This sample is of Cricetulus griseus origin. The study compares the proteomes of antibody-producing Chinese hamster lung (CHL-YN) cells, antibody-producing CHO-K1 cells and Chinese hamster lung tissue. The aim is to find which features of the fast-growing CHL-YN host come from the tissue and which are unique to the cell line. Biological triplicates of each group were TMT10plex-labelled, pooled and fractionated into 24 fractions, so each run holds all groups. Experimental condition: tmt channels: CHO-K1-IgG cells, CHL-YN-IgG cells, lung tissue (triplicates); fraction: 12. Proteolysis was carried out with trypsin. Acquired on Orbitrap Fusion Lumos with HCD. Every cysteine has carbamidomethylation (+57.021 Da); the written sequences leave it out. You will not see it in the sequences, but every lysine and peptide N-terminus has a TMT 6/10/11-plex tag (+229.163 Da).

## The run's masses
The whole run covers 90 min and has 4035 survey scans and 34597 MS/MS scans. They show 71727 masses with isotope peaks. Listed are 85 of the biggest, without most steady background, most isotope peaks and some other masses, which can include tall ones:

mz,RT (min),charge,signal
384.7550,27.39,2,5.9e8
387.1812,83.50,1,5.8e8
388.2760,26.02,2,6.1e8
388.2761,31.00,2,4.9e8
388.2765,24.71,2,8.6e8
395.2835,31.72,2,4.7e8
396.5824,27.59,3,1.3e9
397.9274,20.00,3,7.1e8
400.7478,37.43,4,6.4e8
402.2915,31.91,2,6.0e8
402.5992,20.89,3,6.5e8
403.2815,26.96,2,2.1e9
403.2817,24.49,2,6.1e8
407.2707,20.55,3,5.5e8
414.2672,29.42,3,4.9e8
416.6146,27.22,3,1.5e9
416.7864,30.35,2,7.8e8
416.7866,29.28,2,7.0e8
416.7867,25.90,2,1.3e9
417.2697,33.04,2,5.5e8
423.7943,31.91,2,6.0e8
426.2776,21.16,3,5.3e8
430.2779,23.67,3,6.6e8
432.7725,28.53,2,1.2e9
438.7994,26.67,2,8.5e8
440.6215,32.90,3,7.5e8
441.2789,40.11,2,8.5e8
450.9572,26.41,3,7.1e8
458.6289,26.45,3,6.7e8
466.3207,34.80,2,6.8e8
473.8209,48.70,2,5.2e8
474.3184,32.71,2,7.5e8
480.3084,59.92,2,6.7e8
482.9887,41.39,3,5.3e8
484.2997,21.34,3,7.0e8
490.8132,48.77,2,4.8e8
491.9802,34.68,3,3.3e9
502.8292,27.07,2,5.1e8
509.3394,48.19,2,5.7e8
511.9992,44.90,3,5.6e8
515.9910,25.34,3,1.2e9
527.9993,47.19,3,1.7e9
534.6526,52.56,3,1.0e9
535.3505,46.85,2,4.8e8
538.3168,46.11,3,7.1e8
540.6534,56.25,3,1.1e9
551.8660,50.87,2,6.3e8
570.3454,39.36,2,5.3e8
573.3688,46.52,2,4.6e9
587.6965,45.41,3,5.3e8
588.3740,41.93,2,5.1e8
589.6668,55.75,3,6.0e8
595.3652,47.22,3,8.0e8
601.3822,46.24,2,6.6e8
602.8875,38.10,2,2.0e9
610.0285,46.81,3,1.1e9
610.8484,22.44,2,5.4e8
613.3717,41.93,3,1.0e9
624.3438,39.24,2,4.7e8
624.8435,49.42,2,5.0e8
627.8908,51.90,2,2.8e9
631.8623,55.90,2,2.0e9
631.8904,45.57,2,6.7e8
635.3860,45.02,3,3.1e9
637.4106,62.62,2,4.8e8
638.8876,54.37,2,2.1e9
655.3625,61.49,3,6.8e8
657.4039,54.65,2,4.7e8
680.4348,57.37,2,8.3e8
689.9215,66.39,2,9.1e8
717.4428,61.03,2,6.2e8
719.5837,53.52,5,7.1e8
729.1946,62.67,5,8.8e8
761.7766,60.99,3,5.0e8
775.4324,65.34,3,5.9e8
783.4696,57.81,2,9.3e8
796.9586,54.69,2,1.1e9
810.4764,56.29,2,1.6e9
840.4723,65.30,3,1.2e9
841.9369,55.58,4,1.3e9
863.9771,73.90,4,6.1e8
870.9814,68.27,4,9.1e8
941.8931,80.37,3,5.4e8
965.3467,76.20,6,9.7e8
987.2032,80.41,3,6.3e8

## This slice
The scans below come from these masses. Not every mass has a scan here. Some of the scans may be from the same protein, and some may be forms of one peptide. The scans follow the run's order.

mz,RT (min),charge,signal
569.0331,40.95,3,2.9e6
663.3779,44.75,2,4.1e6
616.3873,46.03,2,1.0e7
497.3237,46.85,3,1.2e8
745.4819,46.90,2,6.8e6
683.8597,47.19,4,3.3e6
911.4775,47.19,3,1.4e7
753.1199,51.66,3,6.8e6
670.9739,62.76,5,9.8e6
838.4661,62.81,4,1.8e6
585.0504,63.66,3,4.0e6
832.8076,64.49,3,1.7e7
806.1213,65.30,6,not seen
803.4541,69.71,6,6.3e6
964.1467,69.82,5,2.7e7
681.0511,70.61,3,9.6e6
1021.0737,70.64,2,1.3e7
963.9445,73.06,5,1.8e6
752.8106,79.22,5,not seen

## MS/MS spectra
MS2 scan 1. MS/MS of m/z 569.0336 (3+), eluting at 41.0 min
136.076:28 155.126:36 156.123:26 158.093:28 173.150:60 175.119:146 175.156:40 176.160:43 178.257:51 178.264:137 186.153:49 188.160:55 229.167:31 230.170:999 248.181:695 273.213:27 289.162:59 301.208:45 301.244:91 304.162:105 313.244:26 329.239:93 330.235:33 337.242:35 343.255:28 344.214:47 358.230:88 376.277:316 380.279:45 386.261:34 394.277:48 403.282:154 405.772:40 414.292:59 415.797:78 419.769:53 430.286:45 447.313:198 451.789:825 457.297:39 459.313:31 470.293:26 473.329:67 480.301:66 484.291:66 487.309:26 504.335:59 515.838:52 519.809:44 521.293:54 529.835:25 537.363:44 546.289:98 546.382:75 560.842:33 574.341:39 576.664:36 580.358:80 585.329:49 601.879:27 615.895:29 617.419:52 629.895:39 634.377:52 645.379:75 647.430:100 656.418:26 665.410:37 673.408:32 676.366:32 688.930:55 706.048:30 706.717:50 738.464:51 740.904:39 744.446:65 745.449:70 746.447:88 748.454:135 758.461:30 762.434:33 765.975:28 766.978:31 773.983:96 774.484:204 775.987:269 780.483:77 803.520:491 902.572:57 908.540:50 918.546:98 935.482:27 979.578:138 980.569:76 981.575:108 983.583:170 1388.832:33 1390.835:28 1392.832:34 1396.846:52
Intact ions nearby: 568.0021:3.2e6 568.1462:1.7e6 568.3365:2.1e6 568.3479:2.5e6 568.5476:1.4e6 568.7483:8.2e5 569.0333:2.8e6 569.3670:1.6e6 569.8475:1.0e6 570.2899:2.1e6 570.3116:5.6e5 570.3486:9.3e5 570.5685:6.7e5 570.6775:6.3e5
Shortlist:
- VTKDGVTVAK (confidence 0.99)
Annotation: 230.170 is intact tag, 451.789 is b4^2, 803.520 is y6, 376.277 is y1, 447.313 is y2, 647.430 is y4, 918.546 is y7, 329.239 is b1, 301.244 is a1, 580.358 is b7^2, 546.382 is y3, 480.301 is b5^2, 902.572 is b4, 688.930 is y9^2, 394.277 is b3^2, 430.286 is b2, 574.341 is internal TKD, 629.895 is b8^2, 665.410 is b9^2, 529.835 is b6^2

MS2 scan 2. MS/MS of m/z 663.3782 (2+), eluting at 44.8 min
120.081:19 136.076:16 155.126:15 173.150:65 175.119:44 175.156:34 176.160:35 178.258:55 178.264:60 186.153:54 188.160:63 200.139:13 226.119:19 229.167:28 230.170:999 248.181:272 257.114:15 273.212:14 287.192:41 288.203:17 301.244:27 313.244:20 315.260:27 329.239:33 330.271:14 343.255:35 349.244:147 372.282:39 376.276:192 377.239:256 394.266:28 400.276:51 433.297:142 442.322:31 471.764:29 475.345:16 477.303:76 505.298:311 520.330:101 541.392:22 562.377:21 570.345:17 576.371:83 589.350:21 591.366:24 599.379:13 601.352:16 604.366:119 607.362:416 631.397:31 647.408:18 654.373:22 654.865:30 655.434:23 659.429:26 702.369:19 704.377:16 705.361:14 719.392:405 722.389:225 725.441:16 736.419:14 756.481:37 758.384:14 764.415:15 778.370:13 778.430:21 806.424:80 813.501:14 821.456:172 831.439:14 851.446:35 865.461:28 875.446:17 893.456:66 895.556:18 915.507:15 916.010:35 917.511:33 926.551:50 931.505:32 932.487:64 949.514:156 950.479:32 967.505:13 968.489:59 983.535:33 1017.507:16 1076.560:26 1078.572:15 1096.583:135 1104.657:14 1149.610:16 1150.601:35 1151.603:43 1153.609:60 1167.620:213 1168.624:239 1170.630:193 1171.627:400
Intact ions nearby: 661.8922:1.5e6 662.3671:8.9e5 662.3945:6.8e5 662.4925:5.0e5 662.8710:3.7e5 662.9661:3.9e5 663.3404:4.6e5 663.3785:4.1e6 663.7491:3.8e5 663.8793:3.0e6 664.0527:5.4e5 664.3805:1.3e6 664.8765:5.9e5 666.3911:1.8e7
Shortlist:
- FQVDSSGK (confidence 0.99)
Annotation: 230.170 is intact tag, 607.362 is y4, 719.392 is b4, 505.298 is b2, 377.239 is b1, 722.389 is y5, 376.276 is y1, 821.456 is y6, 949.514 is y7, 349.244 is a1, 433.297 is y2, 604.366 is b3, 520.330 is y3, 576.371 is a3, 806.424 is b5, 477.303 is a2, 893.456 is b6, 932.487 is y7-NH3, 950.479 is b7, 931.505 is y7-H2O, 654.865 is precursor-NH3^2, 865.461 is a6, 654.373 is precursor-H2O^2, 589.350 is y4-H2O, 778.430 is a5, 702.369 is b4-NH3, 120.081 is imm. F, 875.446 is b6-H2O, 704.377 is y5-H2O, 705.361 is y5-NH3
Probable co-eluting peptide: IGSNYSVK, charge 2, m/z 663.40; its peaks: 400.276 is b2, 475.345 is y2, 562.377 is y3, 601.352 is b4, 725.441 is y4, 764.415 is b5, 851.446 is b6, 983.535 is y7

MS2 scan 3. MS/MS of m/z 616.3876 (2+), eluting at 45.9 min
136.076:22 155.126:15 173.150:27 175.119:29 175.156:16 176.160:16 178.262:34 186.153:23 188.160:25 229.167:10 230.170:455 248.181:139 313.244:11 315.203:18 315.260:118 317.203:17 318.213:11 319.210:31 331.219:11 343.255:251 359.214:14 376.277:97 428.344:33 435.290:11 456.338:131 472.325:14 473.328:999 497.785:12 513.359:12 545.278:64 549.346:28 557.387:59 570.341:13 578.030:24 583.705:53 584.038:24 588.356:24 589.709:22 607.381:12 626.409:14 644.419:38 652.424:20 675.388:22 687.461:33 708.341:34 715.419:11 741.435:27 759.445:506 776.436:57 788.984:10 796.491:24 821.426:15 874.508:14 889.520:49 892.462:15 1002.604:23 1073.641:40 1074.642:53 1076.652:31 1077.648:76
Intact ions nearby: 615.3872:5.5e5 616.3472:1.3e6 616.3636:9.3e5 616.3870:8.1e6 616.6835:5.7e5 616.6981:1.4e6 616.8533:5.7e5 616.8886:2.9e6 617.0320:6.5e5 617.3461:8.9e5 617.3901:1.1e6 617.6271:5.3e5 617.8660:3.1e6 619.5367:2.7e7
Shortlist:
- LITSDPK (confidence 0.99)
Annotation: 473.328 is y2, 759.445 is b5, 230.170 is intact tag, 343.255 is b1, 456.338 is b2, 315.260 is a1, 376.277 is y1, 557.387 is b3, 776.436 is y5, 889.520 is y6, 644.419 is b4, 428.344 is a2, 741.435 is b5-H2O, 588.356 is y3, 675.388 is y4, 626.409 is b4-H2O, 570.341 is y3-H2O, 607.381 is precursor-H2O^2

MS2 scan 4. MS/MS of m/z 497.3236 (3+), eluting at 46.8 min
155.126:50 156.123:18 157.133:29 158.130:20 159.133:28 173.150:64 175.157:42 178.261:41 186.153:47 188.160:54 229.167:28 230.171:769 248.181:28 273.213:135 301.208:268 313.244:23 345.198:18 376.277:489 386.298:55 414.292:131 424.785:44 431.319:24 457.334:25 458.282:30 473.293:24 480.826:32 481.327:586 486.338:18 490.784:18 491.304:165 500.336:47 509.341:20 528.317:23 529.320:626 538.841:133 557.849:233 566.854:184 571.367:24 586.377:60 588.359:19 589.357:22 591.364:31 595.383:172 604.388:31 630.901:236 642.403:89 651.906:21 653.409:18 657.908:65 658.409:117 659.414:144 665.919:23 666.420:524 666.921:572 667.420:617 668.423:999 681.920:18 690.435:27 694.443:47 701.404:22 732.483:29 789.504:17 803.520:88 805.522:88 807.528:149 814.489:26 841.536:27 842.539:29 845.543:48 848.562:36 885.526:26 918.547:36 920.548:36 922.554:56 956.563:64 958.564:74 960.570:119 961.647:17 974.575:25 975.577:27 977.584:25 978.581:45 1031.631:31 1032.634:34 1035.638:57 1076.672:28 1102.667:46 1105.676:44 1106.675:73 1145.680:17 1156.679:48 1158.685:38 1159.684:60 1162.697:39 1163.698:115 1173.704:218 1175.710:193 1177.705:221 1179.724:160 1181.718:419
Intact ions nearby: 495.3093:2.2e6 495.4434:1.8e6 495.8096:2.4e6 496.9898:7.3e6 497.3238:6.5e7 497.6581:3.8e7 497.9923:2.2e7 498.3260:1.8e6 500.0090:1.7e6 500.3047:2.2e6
Shortlist:
- AIDLKDK (confidence 0.99)
Annotation: 230.171 is intact tag, 529.320 is b3, 481.327 is y4^2, 376.277 is y1, 301.208 is b1, 557.849 is b6^2, 595.383 is y6^2, 491.304 is y2, 273.213 is a1, 538.841 is y5^2, 414.292 is b2, 642.403 is b4, 586.377 is y6-H2O^2, 386.298 is a2, 500.336 is b5^2, 424.785 is y3^2, 848.562 is y3, 1076.672 is y5, 473.293 is y2-H2O, 701.404 is internal DLKD, 961.647 is y4

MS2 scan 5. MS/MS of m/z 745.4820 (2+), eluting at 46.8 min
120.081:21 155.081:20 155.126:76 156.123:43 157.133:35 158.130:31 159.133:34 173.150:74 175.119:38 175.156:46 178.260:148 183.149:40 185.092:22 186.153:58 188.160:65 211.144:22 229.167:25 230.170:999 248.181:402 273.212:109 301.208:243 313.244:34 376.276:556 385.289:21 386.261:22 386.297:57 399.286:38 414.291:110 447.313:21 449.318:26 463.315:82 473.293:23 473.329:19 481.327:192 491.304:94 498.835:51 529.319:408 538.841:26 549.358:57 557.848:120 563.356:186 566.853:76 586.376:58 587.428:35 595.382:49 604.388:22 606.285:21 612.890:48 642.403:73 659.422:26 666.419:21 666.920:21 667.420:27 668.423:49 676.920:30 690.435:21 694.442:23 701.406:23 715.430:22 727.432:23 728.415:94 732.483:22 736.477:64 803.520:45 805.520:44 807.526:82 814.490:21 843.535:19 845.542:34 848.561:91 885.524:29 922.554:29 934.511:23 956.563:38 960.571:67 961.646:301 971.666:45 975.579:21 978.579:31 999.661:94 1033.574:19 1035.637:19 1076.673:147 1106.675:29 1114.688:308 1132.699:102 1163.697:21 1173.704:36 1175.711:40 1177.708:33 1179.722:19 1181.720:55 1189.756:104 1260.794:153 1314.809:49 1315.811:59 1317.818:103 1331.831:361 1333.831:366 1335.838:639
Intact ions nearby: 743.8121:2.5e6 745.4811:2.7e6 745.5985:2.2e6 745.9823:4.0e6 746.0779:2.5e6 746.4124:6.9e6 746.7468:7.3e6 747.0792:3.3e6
Same neutral mass as scan 4, at another charge and at about the same time. Recurring here: scan 4's y1, y2, y3, y4, y4^2, y5, y5^2 and y6^2.
Shortlist:
- AIDLKDK (confidence 0.99)
Annotation: 230.170 is intact tag, 376.276 is y1, 529.319 is b3, 1114.688 is b6, 961.646 is y4, 301.208 is b1, 481.327 is y4^2, 1076.673 is y5, 557.848 is b6^2, 414.291 is b2, 273.212 is a1, 1189.756 is y6, 491.304 is y2, 999.661 is b5, 848.561 is y3, 642.403 is b4, 736.477 is precursor-H2O^2, 586.376 is y6-H2O^2, 386.297 is a2, 595.382 is y6^2, 971.666 is a5, 538.841 is y5^2, 701.406 is internal DLKD, 473.293 is y2-H2O

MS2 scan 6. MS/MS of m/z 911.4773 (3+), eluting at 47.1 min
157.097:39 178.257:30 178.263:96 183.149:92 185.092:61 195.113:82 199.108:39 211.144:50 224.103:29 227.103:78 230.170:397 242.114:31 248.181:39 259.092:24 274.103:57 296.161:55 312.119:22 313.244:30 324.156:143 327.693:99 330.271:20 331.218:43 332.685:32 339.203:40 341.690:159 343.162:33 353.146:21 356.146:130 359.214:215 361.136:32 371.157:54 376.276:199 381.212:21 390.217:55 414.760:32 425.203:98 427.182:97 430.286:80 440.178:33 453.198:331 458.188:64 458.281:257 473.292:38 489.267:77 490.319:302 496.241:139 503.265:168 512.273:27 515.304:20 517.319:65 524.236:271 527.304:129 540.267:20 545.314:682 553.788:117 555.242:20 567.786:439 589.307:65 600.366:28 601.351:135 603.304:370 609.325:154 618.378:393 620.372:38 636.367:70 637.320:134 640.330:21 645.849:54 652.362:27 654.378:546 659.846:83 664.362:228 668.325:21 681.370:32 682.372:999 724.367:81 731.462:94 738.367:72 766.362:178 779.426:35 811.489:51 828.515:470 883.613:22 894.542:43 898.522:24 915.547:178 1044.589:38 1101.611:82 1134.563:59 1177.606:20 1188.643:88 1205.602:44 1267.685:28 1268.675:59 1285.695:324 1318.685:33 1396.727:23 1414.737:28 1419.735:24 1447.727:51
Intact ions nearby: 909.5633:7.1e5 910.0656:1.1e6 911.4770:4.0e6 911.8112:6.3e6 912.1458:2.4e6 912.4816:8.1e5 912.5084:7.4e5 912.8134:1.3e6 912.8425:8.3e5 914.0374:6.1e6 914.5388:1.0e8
Shortlist:
- EVSHPPEEALEPSGESPIQNK (confidence 0.99)
Annotation: 682.372 is b4, 545.314 is b3, 654.378 is a4, 828.515 is y5, 567.786 is b8^2, 230.170 is intact tag, 618.378 is y3, 603.304 is b9^2, 453.198 is internal PPEE, 1285.695 is y10, 490.319 is y2, 524.236 is internal PPEEA, 458.281 is b2, 664.362 is b4-H2O, 359.214 is b1, 376.276 is y1, 915.547 is y6, 503.265 is b7^2, 341.690 is b4^2, 324.156 is internal PPE, 601.351 is y3-NH3, 637.320 is internal PPEEAL, 356.146 is internal PEE, 527.304 is b3-H2O, 427.182 is internal PEEA, 731.462 is y4, 183.149 is internal PI-CO, 1188.643 is y9, 659.846 is b10^2, 195.113 is internal PP, 1101.611 is y8, 724.367 is b11^2, 430.286 is a2, 227.103 is internal PE, 517.319 is a3, 458.188 is internal PSGES, 185.092 is internal PS, 1134.563 is b8, 1268.675 is y10-NH3, 274.103 is internal SGE, 390.217 is b5^2, 371.157 is internal EPSG, 811.489 is y5-NH3, 1447.727 is b11, 211.144 is internal PI, 1205.602 is b9, 331.218 is a1, 339.203 is internal PIQ, 199.108 is internal PE-CO, 157.097 is internal PS-CO, 473.292 is y2-NH3, 1044.589 is y7, 779.426 is b5, 1318.685 is b10, 414.760 is y5^2, 361.136 is internal SGES, 332.685 is b4-H2O^2, 242.114 is internal PSG, 224.103 is internal PSG-H2O, 1414.737 is y11, 600.366 is y3-H2O, 1267.685 is y10-H2O, 898.522 is y6-NH3, 1419.735 is a11, 259.092 is internal EE, 1396.727 is y11-H2O, 381.212 is b5-H2O^2, 1177.606 is a9, 555.242 is internal PSGESP, 540.267 is internal PEEAL

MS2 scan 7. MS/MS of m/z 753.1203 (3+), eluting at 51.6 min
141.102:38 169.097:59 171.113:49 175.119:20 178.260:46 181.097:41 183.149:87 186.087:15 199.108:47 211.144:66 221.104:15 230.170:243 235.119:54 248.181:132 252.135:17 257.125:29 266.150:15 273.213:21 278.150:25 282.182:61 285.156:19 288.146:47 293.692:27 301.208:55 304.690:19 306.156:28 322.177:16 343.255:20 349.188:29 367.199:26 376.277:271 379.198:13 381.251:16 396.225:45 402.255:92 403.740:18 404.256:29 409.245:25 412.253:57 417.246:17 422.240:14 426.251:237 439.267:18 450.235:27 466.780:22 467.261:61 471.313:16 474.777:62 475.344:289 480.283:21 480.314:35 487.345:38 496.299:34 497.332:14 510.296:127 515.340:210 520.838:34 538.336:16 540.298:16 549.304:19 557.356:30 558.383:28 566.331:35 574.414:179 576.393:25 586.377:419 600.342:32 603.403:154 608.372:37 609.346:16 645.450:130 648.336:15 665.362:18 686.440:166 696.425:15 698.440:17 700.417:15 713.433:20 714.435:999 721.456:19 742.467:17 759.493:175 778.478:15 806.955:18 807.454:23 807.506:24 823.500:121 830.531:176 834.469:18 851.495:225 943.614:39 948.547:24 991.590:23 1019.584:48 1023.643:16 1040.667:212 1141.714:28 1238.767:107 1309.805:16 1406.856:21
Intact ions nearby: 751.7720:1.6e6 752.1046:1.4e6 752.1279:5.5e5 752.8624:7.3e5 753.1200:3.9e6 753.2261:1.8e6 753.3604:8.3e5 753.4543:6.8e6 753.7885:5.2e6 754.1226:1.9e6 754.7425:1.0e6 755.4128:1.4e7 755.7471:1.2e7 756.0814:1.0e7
Shortlist:
- ATLAQHPAPTPLANAVVK (confidence 0.99)
Annotation: 714.435 is b5, 586.377 is b4, 475.344 is y2, 376.277 is y1, 230.170 is intact tag, 426.251 is b6^2, 851.495 is b6, 1040.667 is y8, 515.340 is b3, 574.414 is y3, 830.531 is y6, 759.493 is y5, 686.440 is a5, 645.450 is y4, 510.296 is b8^2, 823.500 is a6, 1238.767 is y10, 402.255 is b2, 183.149 is internal PL-CO, 211.144 is internal PL, 474.777 is b7^2, 467.261 is internal PLANA, 282.182 is internal PLA, 169.097 is internal PA, 301.208 is b1, 235.119 is internal HP, 171.113 is internal AV, 1019.584 is b8, 199.108 is internal PT, 396.225 is internal PLAN, 181.097 is internal PT-H2O, 943.614 is y7, 141.102 is internal PA-CO, 487.345 is a3, 566.331 is internal PLANAV, 520.838 is y8^2, 600.342 is b10-H2O^2, 257.125 is internal ANA, 558.383 is a4, 1141.714 is y9, 306.156 is internal HPA, 367.199 is internal PAPT, 409.245 is internal PTPL, 948.547 is b7, 807.454 is b14^2 isotope, 991.590 is a8, 480.283 is internal PTPLA, 1406.856 is y12, 273.213 is a1, 285.156 is internal NAV, 806.955 is b14^2, 834.469 is b6-NH3, 417.246 is b6-H2O^2, 742.467 is y5-NH3, 609.346 is b10^2, 1309.805 is y11, 1023.643 is y8-NH3, 266.150 is internal PAP, 696.425 is b5-H2O, 186.087 is internal AN, 497.332 is b3-H2O

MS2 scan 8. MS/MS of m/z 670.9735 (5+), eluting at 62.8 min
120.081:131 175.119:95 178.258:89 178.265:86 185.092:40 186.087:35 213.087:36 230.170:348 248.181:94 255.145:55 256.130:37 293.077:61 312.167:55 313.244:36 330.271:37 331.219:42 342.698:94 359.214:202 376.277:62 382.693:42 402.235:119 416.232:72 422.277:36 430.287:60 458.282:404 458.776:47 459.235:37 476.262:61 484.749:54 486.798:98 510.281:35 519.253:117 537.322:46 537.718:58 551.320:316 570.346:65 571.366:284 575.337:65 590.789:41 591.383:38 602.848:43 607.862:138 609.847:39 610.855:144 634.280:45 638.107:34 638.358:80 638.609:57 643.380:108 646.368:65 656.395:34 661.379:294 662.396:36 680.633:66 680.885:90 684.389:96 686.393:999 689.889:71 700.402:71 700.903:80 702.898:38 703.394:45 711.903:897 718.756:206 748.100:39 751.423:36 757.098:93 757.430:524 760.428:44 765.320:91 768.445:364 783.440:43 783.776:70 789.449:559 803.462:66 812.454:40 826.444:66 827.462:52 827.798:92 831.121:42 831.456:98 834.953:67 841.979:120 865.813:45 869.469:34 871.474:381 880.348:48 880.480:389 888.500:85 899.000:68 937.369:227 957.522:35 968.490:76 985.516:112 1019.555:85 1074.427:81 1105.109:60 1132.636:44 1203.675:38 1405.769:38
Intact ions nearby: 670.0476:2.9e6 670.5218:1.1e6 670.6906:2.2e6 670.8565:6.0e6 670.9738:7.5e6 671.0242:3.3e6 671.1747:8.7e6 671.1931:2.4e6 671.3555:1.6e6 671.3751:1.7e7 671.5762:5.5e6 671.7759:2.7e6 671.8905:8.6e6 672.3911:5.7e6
Shortlist:
- EVLDANNPDKNFLTTAIRPHGIFGPR (confidence 0.99)
Annotation: 686.393 is b4, 711.903 is y13^2, 789.449 is y19^3, 757.430 is b5, 458.282 is b2, 880.480 is y8, 871.474 is b6, 768.445 is y14^2, 230.170 is intact tag, 661.379 is y12^2, 571.366 is b3, 718.756 is y17^3, 359.214 is b1, 610.855 is y11^2, 120.081 is imm. F, 841.979 is y15^2, 985.516 is b7, 831.456 is internal PDKNF, 684.389 is internal NPDK, 175.119 is y1, 757.098 is y18^3, 827.798 is y20^3 isotope, 1019.555 is y9-NH3, 968.490 is b7-NH3, 899.000 is y16^2, 834.953 is b11^2, 826.444 is b11-NH3^2, 646.368 is y6, 570.346 is internal PDK, 575.337 is y10^2, 476.262 is y4, 430.287 is a2, 312.167 is y3-NH3, 255.145 is y2-NH3, 827.462 is y20^3, 703.394 is y13-NH3^2, 1132.636 is y10-NH3, 331.219 is a1, 185.092 is internal PD-CO, 702.898 is y13-H2O^2, 1405.769 is y13-NH3, 1203.675 is y11-NH3, 459.235 is y4-NH3, 213.087 is internal PD, 186.087 is internal AN, 510.281 is y9-NH3^2, 957.522 is a7

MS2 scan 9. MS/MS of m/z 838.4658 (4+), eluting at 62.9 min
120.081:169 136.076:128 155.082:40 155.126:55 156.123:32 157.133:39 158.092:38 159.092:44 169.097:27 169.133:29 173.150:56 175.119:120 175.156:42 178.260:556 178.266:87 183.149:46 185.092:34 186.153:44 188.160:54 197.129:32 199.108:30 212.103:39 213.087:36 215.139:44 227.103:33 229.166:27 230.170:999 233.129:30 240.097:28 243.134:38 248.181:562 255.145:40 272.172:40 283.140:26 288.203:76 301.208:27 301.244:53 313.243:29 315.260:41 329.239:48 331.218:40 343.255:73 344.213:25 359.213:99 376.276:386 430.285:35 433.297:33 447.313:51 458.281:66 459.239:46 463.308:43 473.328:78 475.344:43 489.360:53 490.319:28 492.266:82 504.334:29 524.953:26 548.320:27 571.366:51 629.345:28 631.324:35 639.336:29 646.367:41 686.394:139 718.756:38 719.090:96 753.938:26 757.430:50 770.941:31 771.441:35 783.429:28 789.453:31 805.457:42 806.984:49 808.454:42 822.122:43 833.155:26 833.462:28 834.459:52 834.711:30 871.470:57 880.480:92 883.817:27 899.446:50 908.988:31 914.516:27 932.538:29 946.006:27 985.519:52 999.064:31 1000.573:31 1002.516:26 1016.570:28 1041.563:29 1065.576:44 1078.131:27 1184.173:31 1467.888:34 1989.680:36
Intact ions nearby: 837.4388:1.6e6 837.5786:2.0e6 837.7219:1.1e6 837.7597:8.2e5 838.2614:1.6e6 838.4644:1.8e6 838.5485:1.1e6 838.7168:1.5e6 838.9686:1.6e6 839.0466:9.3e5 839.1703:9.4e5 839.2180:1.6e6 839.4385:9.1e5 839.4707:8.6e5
Same neutral mass as scan 8, at another charge and at about the same time. Recurring here: scan 8's b5, b6, b7, y1, y6, y8, y17^3 and y19^3.
Shortlist:
- EVLDANNPDKNFLTTAIRPHGIFGPR (confidence 0.99)
Annotation: 230.170 is intact tag, 120.081 is imm. F, 686.394 is b4, 175.119 is y1, 359.213 is b1, 719.090 is y17^3 isotope, 880.480 is y8, 458.281 is b2, 871.470 is b6, 985.519 is b7, 571.366 is b3, 757.430 is b5, 459.239 is y4-NH3, 646.367 is y6, 255.145 is y2-NH3, 272.172 is y2, 331.218 is a1, 718.756 is y17^3, 158.092 is y1-NH3, 430.285 is a2, 789.453 is y19^3, 629.345 is y6-NH3, 783.429 is y7, 833.462 is y15-NH3^2

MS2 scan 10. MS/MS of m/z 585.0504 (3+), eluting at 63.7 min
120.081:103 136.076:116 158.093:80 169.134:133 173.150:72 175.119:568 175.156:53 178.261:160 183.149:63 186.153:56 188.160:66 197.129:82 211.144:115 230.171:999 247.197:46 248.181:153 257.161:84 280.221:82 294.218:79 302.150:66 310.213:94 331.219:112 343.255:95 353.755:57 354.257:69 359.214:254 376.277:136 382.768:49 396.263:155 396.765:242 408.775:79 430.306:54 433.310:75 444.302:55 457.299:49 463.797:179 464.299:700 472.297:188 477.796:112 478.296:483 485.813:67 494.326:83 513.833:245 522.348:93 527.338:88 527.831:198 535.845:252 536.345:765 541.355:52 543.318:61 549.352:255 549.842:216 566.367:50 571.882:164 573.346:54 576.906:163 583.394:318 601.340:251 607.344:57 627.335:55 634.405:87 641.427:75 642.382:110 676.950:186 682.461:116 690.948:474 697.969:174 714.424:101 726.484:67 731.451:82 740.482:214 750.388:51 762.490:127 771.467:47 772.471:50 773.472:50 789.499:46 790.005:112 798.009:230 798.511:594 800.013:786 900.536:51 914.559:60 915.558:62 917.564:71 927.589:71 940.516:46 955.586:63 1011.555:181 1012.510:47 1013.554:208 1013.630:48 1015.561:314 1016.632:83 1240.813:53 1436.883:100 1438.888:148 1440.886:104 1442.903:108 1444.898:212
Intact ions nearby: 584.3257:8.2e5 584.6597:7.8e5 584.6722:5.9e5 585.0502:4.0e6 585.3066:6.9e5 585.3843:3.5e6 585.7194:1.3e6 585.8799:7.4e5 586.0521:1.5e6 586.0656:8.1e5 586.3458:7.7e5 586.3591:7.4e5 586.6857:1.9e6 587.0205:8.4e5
Shortlist:
- ELELKVPLVVR (confidence 0.99)
Annotation: 230.171 is intact tag, 536.345 is b5^2, 175.119 is y1, 690.948 is b8^2, 583.394 is y5, 359.214 is b1, 601.340 is b3, 740.482 is b9^2, 527.831 is b5-NH3^2, 472.297 is b2, 697.969 is y10^2, 576.906 is y8^2, 682.461 is y6, 331.219 is a1, 714.424 is b4, 310.213 is internal VPL, 527.338 is b5-H2O^2, 634.405 is b7^2, 257.161 is y2-NH3, 158.093 is y1-NH3, 641.427 is y9^2, 444.302 is a2, 573.346 is a3, 566.367 is y5-NH3

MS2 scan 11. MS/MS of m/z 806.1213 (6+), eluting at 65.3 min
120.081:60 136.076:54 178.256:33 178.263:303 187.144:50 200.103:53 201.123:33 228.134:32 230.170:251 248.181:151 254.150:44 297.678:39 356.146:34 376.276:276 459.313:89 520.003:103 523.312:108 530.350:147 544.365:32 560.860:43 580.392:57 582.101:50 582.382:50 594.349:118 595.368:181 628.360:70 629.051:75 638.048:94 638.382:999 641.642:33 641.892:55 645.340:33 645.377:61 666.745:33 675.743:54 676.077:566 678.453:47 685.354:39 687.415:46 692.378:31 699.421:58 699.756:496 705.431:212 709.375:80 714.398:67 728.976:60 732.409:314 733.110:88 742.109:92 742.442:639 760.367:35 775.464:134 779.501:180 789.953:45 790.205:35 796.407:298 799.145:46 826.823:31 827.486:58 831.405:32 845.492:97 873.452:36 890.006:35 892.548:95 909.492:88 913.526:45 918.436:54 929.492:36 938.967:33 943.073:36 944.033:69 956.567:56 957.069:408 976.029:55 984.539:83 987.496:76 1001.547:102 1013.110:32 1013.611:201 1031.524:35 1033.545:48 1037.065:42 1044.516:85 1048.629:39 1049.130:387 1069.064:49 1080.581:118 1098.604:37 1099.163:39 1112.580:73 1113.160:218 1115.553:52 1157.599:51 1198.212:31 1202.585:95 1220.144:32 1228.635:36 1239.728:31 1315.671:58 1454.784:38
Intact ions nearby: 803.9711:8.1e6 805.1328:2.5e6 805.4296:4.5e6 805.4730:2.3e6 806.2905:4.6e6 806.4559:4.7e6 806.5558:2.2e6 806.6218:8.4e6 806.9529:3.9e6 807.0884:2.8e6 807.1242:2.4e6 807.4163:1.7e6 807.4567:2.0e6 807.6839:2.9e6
Shortlist:
- KQSKPVTTPEEIAQVATISANGDKDIGNIISDAM(+15.99)K (confidence 0.99)
Annotation: 638.382 is b11^3, 742.442 is b14^3, 676.077 is b12^3, 699.756 is b13^3, 957.069 is b11^2, 1049.130 is b13^2, 732.409 is y5-CH4SO, 796.407 is y5, 376.276 is y1, 230.170 is intact tag, 1113.160 is b14^2, 1013.611 is b12^2, 595.368 is b10^3, 779.501 is b8^2, 530.350 is y3-CH4SO, 775.464 is b15^3, 594.349 is y3, 523.312 is y2, 520.003 is b8^3, 845.492 is y6-CH4SO, 892.548 is b10^2, 459.313 is y2-CH4SO, 909.492 is y6, 709.375 is y4, 944.033 is y14-CH4SO^2, 645.377 is y4-CH4SO, 728.976 is b7^2, 580.392 is b4^2, 976.029 is y14^2, 200.103 is internal AQ, 678.453 is b6^2, 799.145 is b16^3, 297.678 is y3^2, 890.006 is y12^2, 356.146 is internal PEE, 645.340 is internal GDKD, 201.123 is internal VT, 228.134 is internal QV, 1198.212 is b16^2, 1239.728 is b17-H2O^2

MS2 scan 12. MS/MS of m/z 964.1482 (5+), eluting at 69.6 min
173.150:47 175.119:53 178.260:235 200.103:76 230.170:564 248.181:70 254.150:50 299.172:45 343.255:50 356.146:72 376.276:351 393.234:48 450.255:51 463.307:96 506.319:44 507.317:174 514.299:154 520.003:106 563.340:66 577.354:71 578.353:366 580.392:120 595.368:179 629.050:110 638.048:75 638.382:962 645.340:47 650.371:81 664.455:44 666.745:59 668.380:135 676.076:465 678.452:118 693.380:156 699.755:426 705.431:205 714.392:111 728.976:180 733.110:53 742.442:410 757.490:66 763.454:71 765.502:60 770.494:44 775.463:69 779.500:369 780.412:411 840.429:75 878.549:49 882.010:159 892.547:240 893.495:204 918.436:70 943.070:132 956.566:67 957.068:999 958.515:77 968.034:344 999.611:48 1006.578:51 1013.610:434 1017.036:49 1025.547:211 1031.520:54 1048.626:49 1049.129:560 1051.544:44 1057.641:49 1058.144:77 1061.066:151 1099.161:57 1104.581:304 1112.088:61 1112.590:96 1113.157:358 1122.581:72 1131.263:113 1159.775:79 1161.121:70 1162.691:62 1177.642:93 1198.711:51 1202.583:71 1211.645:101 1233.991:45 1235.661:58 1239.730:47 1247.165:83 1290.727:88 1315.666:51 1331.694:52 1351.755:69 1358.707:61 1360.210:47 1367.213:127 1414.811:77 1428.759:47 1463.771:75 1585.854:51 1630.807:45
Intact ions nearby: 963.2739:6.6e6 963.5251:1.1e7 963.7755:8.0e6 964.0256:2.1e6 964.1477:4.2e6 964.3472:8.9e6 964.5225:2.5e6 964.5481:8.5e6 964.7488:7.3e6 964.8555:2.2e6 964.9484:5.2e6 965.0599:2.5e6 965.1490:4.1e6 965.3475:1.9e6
Relative to scan 11, this peptide measures about 14.98 Da lighter. Recurring here: scan 11's b12^2, b12^3, b13^2, b13^3, b14^2, b14^3, b15^3 and y1.
Shortlist:
- KQSKPVTTPEEIAQVATISAN(+0.98)GDKDIGNIISDAMK (confidence 0.98)
Annotation: 957.068 is b11^2, 638.382 is b11^3, 230.170 is intact tag, 1049.129 is b13^2, 676.076 is b12^3, 1013.610 is b12^2, 699.755 is b13^3, 780.412 is y5, 742.442 is b14^3, 779.500 is b8^2, 578.353 is y3, 1113.157 is b14^2, 376.276 is y1, 968.034 is y14^2, 1104.581 is y17^2, 892.547 is b10^2, 1025.547 is y15^2, 893.495 is y6, 728.976 is b7^2, 595.368 is b10^3, 507.317 is y2, 882.010 is y12^2, 693.380 is y4, 1061.066 is y16^2, 580.392 is b4^2, 678.452 is b6^2, 520.003 is b8^3, 1211.645 is y19^2, 1177.642 is y9, 1290.727 is y10, 1247.165 is y20^2, 1159.775 is b4, 200.103 is internal AQ, 356.146 is internal PEE, 1161.121 is y18^2, 775.463 is b15^3, 1162.691 is b15^2, 1006.578 is y7, 1017.036 is y15-NH3^2, 1239.730 is b17-H2O^2, 645.340 is internal N(+0.98)GDK, 299.172 is internal AQV, 770.494 is b8-H2O^2

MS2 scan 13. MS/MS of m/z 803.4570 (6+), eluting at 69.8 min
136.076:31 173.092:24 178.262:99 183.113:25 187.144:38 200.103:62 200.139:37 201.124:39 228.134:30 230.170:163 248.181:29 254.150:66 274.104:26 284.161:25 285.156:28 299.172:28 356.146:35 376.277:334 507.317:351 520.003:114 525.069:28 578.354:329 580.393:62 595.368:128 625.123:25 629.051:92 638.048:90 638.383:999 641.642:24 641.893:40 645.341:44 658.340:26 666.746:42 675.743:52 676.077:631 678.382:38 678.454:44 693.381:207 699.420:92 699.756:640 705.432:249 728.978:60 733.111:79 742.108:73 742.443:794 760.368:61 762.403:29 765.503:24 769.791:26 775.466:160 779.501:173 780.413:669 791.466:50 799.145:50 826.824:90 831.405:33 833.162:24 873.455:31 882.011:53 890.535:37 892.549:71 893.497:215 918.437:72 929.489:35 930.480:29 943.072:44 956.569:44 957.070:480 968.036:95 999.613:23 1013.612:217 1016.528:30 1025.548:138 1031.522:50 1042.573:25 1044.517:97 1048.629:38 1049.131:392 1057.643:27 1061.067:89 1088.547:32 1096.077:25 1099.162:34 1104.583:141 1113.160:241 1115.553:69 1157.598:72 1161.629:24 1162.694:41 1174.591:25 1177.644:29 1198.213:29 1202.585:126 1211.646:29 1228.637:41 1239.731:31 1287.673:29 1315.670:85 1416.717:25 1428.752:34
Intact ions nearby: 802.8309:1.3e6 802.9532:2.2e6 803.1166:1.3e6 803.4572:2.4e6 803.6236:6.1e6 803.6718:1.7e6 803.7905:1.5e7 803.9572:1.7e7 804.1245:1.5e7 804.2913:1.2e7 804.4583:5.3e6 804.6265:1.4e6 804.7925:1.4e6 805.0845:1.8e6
Against scan 12, this peptide measures about 1.01 Da lighter. Recurring here: scan 12's y2, y3, y4, y5, y6, y9, y12^2 and y14^2.
Shortlist:
- KQSKPVTTPEEIAQVATISANGDKDIGNIISDAMK (confidence 0.99)
Annotation: 638.383 is b11^3, 742.443 is b14^3, 780.413 is y5, 699.756 is b13^3, 676.077 is b12^3, 957.070 is b11^2, 1049.131 is b13^2, 507.317 is y2, 376.277 is y1, 578.354 is y3, 1113.160 is b14^2, 1013.612 is b12^2, 893.497 is y6, 693.381 is y4, 779.501 is b8^2, 230.170 is intact tag, 775.466 is b15^3, 595.368 is b10^3, 520.003 is b8^3, 968.036 is y14^2, 892.549 is b10^2, 580.393 is b4^2, 200.103 is internal AQ, 728.978 is b7^2, 882.011 is y12^2, 799.145 is b16^3, 678.454 is b6^2, 645.341 is internal GDKD, 1162.694 is b15^2, 201.124 is internal VT, 200.139 is internal QV-CO, 356.146 is internal PEE, 1239.731 is b17-H2O^2, 228.134 is internal QV, 1198.213 is b16^2, 762.403 is y5-H2O, 1177.644 is y9, 299.172 is internal AQV, 285.156 is internal IGN, 274.104 is internal SDA, 183.113 is internal VT-H2O, 173.092 is internal AT
Probable co-eluting peptide: YVWLVYEQDKPLNCDEPILSNR, charge 4, m/z 803.17; its peaks: 678.382 is b3, 699.420 is y6, 791.466 is b4, 890.535 is b5

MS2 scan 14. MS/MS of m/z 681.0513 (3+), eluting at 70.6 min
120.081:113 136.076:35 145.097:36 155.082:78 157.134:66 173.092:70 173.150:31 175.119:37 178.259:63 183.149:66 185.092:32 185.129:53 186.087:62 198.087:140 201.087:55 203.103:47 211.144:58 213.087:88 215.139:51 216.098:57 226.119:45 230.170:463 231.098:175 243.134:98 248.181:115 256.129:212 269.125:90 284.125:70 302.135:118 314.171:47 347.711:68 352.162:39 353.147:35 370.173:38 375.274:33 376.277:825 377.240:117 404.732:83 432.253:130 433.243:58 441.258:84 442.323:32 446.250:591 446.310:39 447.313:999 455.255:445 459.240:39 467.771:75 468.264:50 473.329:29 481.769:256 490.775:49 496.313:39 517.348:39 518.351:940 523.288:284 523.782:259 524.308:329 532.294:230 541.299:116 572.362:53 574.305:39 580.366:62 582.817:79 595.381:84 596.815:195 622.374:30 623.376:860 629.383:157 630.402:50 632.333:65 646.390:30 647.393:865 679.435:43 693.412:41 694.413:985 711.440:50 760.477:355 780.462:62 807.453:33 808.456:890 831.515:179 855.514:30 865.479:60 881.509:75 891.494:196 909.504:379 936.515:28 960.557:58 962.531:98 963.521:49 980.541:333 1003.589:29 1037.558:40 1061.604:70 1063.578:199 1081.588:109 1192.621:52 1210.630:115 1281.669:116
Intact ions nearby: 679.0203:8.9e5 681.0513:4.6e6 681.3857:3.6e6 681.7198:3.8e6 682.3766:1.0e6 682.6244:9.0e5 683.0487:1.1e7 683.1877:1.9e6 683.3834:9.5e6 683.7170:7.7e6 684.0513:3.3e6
Shortlist:
- FFVANTATEALEAAK (confidence 0.99)
Annotation: 447.313 is y2, 694.413 is b4, 518.351 is y3, 808.456 is b5, 647.393 is y4, 623.376 is b3, 376.277 is y1, 230.170 is intact tag, 909.504 is b6, 760.477 is y5, 980.541 is b7, 524.308 is b2, 1063.578 is b8-H2O, 891.494 is b6-H2O, 831.515 is y6, 231.098 is internal TE, 629.383 is y4-H2O, 198.087 is internal NT-H2O, 302.135 is internal ATE, 377.240 is b1, 1281.669 is b10, 1210.630 is b9, 120.081 is imm. F, 1081.588 is b8, 962.531 is b7-H2O, 243.134 is internal LE, 213.087 is internal TE-H2O, 595.381 is a3, 155.082 is internal TA-H2O, 881.509 is a6, 284.125 is internal ATE-H2O, 173.092 is internal TA, 1061.604 is y8, 157.134 is internal AL-CO, 780.462 is a5, 186.087 is internal AN, 960.557 is y7, 216.098 is internal NT, 201.087 is internal EA, 185.129 is internal AL, 1192.621 is b9-H2O, 215.139 is internal LE-CO, 963.521 is b7-NH3, 203.103 is internal TE-CO, 314.171 is internal EAL, 496.313 is a2, 145.097 is internal TA-CO

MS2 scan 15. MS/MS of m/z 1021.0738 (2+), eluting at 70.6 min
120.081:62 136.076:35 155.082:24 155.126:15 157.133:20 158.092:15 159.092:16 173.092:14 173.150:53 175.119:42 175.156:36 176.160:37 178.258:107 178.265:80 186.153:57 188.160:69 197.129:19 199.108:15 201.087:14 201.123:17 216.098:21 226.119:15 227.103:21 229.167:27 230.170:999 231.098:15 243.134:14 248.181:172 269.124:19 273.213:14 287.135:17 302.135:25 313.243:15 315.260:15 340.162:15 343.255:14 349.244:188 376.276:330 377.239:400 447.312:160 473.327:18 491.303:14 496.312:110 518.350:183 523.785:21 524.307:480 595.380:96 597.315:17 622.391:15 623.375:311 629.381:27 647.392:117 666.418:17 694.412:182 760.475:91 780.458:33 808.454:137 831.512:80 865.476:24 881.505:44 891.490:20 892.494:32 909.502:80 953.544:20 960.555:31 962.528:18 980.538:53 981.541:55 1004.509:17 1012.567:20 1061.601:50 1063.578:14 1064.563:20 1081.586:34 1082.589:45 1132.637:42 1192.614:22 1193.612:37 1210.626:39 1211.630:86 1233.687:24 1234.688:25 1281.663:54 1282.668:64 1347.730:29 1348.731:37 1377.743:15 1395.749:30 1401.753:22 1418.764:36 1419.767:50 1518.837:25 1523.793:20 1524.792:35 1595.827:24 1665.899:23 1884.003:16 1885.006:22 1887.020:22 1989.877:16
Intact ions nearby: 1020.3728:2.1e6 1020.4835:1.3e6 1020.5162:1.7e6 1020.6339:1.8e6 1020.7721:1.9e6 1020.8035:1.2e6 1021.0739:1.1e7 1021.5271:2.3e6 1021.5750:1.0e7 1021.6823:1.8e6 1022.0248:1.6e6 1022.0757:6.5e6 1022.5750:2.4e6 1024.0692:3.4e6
Same neutral mass as scan 14, in a different charge state and at about the same time. The peaks in common include that scan's y1, y2, y3, y4, y5, y6, y7 and y8.
Shortlist:
- FFVANTATEALEAAK (confidence 0.99)
Annotation: 230.170 is intact tag, 524.307 is b2, 377.239 is b1, 376.276 is y1, 623.375 is b3, 349.244 is a1, 518.350 is y3, 694.412 is b4, 447.312 is y2, 808.454 is b5, 647.392 is y4, 496.312 is a2, 595.380 is a3, 760.475 is y5, 831.512 is y6, 909.502 is b6, 1282.668 is b10 isotope, 120.081 is imm. F, 981.541 is b7 isotope, 1281.663 is b10, 980.538 is b7, 1061.601 is y8, 1419.767 is y12 isotope, 1082.589 is b8 isotope, 881.505 is a6, 1132.637 is y9, 1210.626 is b9, 1193.612 is b9-NH3, 1348.731 is y11 isotope, 1418.764 is y12, 1524.792 is b12 isotope, 1081.586 is b8, 780.458 is a5, 960.555 is y7, 1347.730 is y11, 629.381 is y4-H2O, 302.135 is internal ATE, 1234.688 is y10 isotope, 155.082 is internal TA-H2O, 1233.687 is y10, 1192.614 is b9-H2O, 216.098 is internal NT, 1523.793 is b12, 1064.563 is b8-NH3, 891.490 is b6-H2O, 269.124 is internal ANT-H2O, 962.528 is b7-H2O, 287.135 is internal ANT, 666.418 is a4, 231.098 is internal TE, 1063.578 is b8-H2O, 201.087 is internal EA, 173.092 is internal TA, 243.134 is internal LE

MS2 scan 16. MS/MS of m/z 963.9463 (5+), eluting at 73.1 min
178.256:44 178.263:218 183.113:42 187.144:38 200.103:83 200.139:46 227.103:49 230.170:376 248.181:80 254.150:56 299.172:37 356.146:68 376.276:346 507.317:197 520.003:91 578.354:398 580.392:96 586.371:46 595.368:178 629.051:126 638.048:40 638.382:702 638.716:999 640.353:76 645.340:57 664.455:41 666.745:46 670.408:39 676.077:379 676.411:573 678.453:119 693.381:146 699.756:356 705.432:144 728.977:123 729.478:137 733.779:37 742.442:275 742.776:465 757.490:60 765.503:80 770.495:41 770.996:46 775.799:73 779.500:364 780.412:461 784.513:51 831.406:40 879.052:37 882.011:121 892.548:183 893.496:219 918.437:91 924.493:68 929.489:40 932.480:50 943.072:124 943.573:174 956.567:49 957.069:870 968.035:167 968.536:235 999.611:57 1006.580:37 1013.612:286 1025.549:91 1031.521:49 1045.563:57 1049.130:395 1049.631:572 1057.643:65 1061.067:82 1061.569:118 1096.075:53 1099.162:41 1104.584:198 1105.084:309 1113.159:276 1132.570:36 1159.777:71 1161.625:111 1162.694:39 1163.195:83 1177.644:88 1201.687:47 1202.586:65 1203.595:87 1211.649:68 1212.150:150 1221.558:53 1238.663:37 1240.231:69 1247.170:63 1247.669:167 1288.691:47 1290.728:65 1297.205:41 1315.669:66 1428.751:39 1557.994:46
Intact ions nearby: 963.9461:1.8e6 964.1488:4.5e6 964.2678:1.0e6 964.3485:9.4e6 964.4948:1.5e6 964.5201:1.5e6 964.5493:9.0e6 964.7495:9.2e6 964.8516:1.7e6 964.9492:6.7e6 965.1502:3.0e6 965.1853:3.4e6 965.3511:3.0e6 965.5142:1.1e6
Same neutral mass as scan 13, in a different charge state, but 3 min later. Recurring here: scan 13's y2, y3, y4, y5, y6, y9, y12^2 and y14^2.
Shortlist:
- KQSKPVTTPEEIAQVATISANGDKDIGNIISDAMK (confidence 0.99)
Annotation: 638.716 is b11^3 isotope, 957.069 is b11^2, 638.382 is b11^3, 676.411 is b12^3 isotope, 1049.631 is b13^2 isotope, 742.776 is b14^3 isotope, 780.412 is y5, 578.354 is y3, 1049.130 is b13^2, 676.077 is b12^3, 230.170 is intact tag, 779.500 is b8^2, 699.756 is b13^3, 376.276 is y1, 1013.612 is b12^2, 1113.159 is b14^2, 742.442 is b14^3, 968.536 is y24^3, 893.496 is y6, 507.317 is y2, 892.548 is b10^2, 595.368 is b10^3, 968.035 is y14^2, 693.381 is y4, 729.478 is b7^2 isotope, 728.977 is b7^2, 882.011 is y12^2, 678.453 is b6^2, 580.392 is b4^2, 520.003 is b8^3, 1177.644 is y9, 200.103 is internal AQ, 1163.195 is b15^2 isotope, 1159.777 is b4, 1240.231 is b17-NH3^2, 356.146 is internal PEE, 1290.728 is y10, 645.340 is internal GDKD, 784.513 is b3-H2O, 227.103 is internal PE, 1557.994 is b8, 770.996 is b8-H2O^2 isotope, 770.495 is b8-H2O^2, 1162.694 is b15^2, 670.408 is internal QSKP, 299.172 is internal AQV, 1006.580 is y7

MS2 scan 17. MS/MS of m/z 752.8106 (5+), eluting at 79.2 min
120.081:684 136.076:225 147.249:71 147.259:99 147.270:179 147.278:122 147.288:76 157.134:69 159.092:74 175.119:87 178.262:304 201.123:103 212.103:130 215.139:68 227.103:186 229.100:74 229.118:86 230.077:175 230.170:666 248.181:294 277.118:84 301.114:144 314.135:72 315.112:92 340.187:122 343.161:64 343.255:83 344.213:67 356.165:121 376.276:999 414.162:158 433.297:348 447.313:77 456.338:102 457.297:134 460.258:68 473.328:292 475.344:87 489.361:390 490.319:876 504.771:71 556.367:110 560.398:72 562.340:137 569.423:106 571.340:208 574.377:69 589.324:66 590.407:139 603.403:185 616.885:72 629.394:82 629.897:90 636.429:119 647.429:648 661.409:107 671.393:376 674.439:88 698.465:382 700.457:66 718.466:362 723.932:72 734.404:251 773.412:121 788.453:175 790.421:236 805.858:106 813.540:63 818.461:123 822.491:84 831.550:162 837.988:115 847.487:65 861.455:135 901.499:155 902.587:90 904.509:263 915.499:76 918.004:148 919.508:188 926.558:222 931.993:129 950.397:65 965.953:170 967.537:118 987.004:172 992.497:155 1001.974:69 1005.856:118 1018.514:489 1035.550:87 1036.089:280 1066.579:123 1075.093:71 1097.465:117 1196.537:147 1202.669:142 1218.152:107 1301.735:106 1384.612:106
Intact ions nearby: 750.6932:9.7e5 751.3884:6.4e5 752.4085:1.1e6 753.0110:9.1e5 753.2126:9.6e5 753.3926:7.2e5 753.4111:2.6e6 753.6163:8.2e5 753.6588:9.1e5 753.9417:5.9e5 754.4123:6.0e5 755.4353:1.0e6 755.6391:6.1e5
Shortlist:
- NLVDFTFVENVVHGHILAAEHLSQDAALGGK (confidence 0.90)
Annotation: 376.276 is y1, 490.319 is y3, 120.081 is imm. F, 230.170 is intact tag, 671.393 is b4, 433.297 is y2, 790.421 is y14-NH3^2, 919.508 is b6, 603.403 is y4, 901.499 is b6-H2O, 457.297 is b2, 1066.579 is b7, 818.461 is b5, 1005.856 is b25^3, 556.367 is b3, 1218.152 is b20^2, 674.439 is y5, 344.213 is b1, 343.161 is internal VEN

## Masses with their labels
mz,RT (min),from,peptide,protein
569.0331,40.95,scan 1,VTKDGVTVAK,HSPD1
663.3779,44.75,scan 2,FQVDSSGK,Myg1
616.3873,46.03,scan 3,LITSDPK,SUCLG2
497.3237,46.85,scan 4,AIDLKDK,HSPD1
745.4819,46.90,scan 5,AIDLKDK,HSPD1
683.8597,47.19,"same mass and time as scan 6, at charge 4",EVSHPPEEALEPSGESPIQNK,Inhibitor of nuclear factor kappa-B kinase subunit alpha (A0A061IAM0)
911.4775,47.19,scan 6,EVSHPPEEALEPSGESPIQNK,Inhibitor of nuclear factor kappa-B kinase subunit alpha (A0A061IAM0)
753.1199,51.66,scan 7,ATLAQHPAPTPLANAVVK,Myg1
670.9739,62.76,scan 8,EVLDANNPDKNFLTTAIRPHGIFGPR,Nsdhl
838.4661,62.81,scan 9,EVLDANNPDKNFLTTAIRPHGIFGPR,Nsdhl
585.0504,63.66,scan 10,ELELKVPLVVR,SUCLG2
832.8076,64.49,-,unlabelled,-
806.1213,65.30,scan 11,KQSKPVTTPEEIAQVATISANGDKDIGNIISDAM(+15.99)K,HSPD1
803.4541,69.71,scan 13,KQSKPVTTPEEIAQVATISANGDKDIGNIISDAMK,HSPD1
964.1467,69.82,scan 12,KQSKPVTTPEEIAQVATISAN(+0.98)GDKDIGNIISDAMK,HSPD1
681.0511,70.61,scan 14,FFVANTATEALEAAK,SUCLG2
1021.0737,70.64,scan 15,FFVANTATEALEAAK,SUCLG2
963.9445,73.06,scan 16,KQSKPVTTPEEIAQVATISANGDKDIGNIISDAMK,HSPD1
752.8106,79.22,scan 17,NLVDFTFVENVVHGHILAAEHLSQDAALGGK,Nsdhl

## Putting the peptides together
- Scans 1, 4, 5, 11, 12, 13 and 16: 3 peptides of 60 kDa heat shock protein, mitochondrial (HSPD1, P18687). These scans cover residues 73-89 and 157-191 of its 573 residues.
- Scans 2 and 7: 2 peptides of MYG1 exonuclease isoform X1 (Myg1, G3HV49). These scans cover residues 254-261 and 364-381 of its 381 residues.
- Scans 3, 10, 14 and 15: 3 peptides of Succinate--CoA ligase [GDP-forming] subunit beta, mitochondrial (SUCLG2, A0A061I209). These scans cover residues 106-120, 395-401 and 429-439 of its 479 residues.
- Scans 8, 9 and 17: 2 peptides of Sterol-4-alpha-carboxylate 3-dehydrogenase, decarboxylating (Nsdhl, A0A8C2M9Y1). These scans cover residues 167-192 and 218-248 of its 358 residues.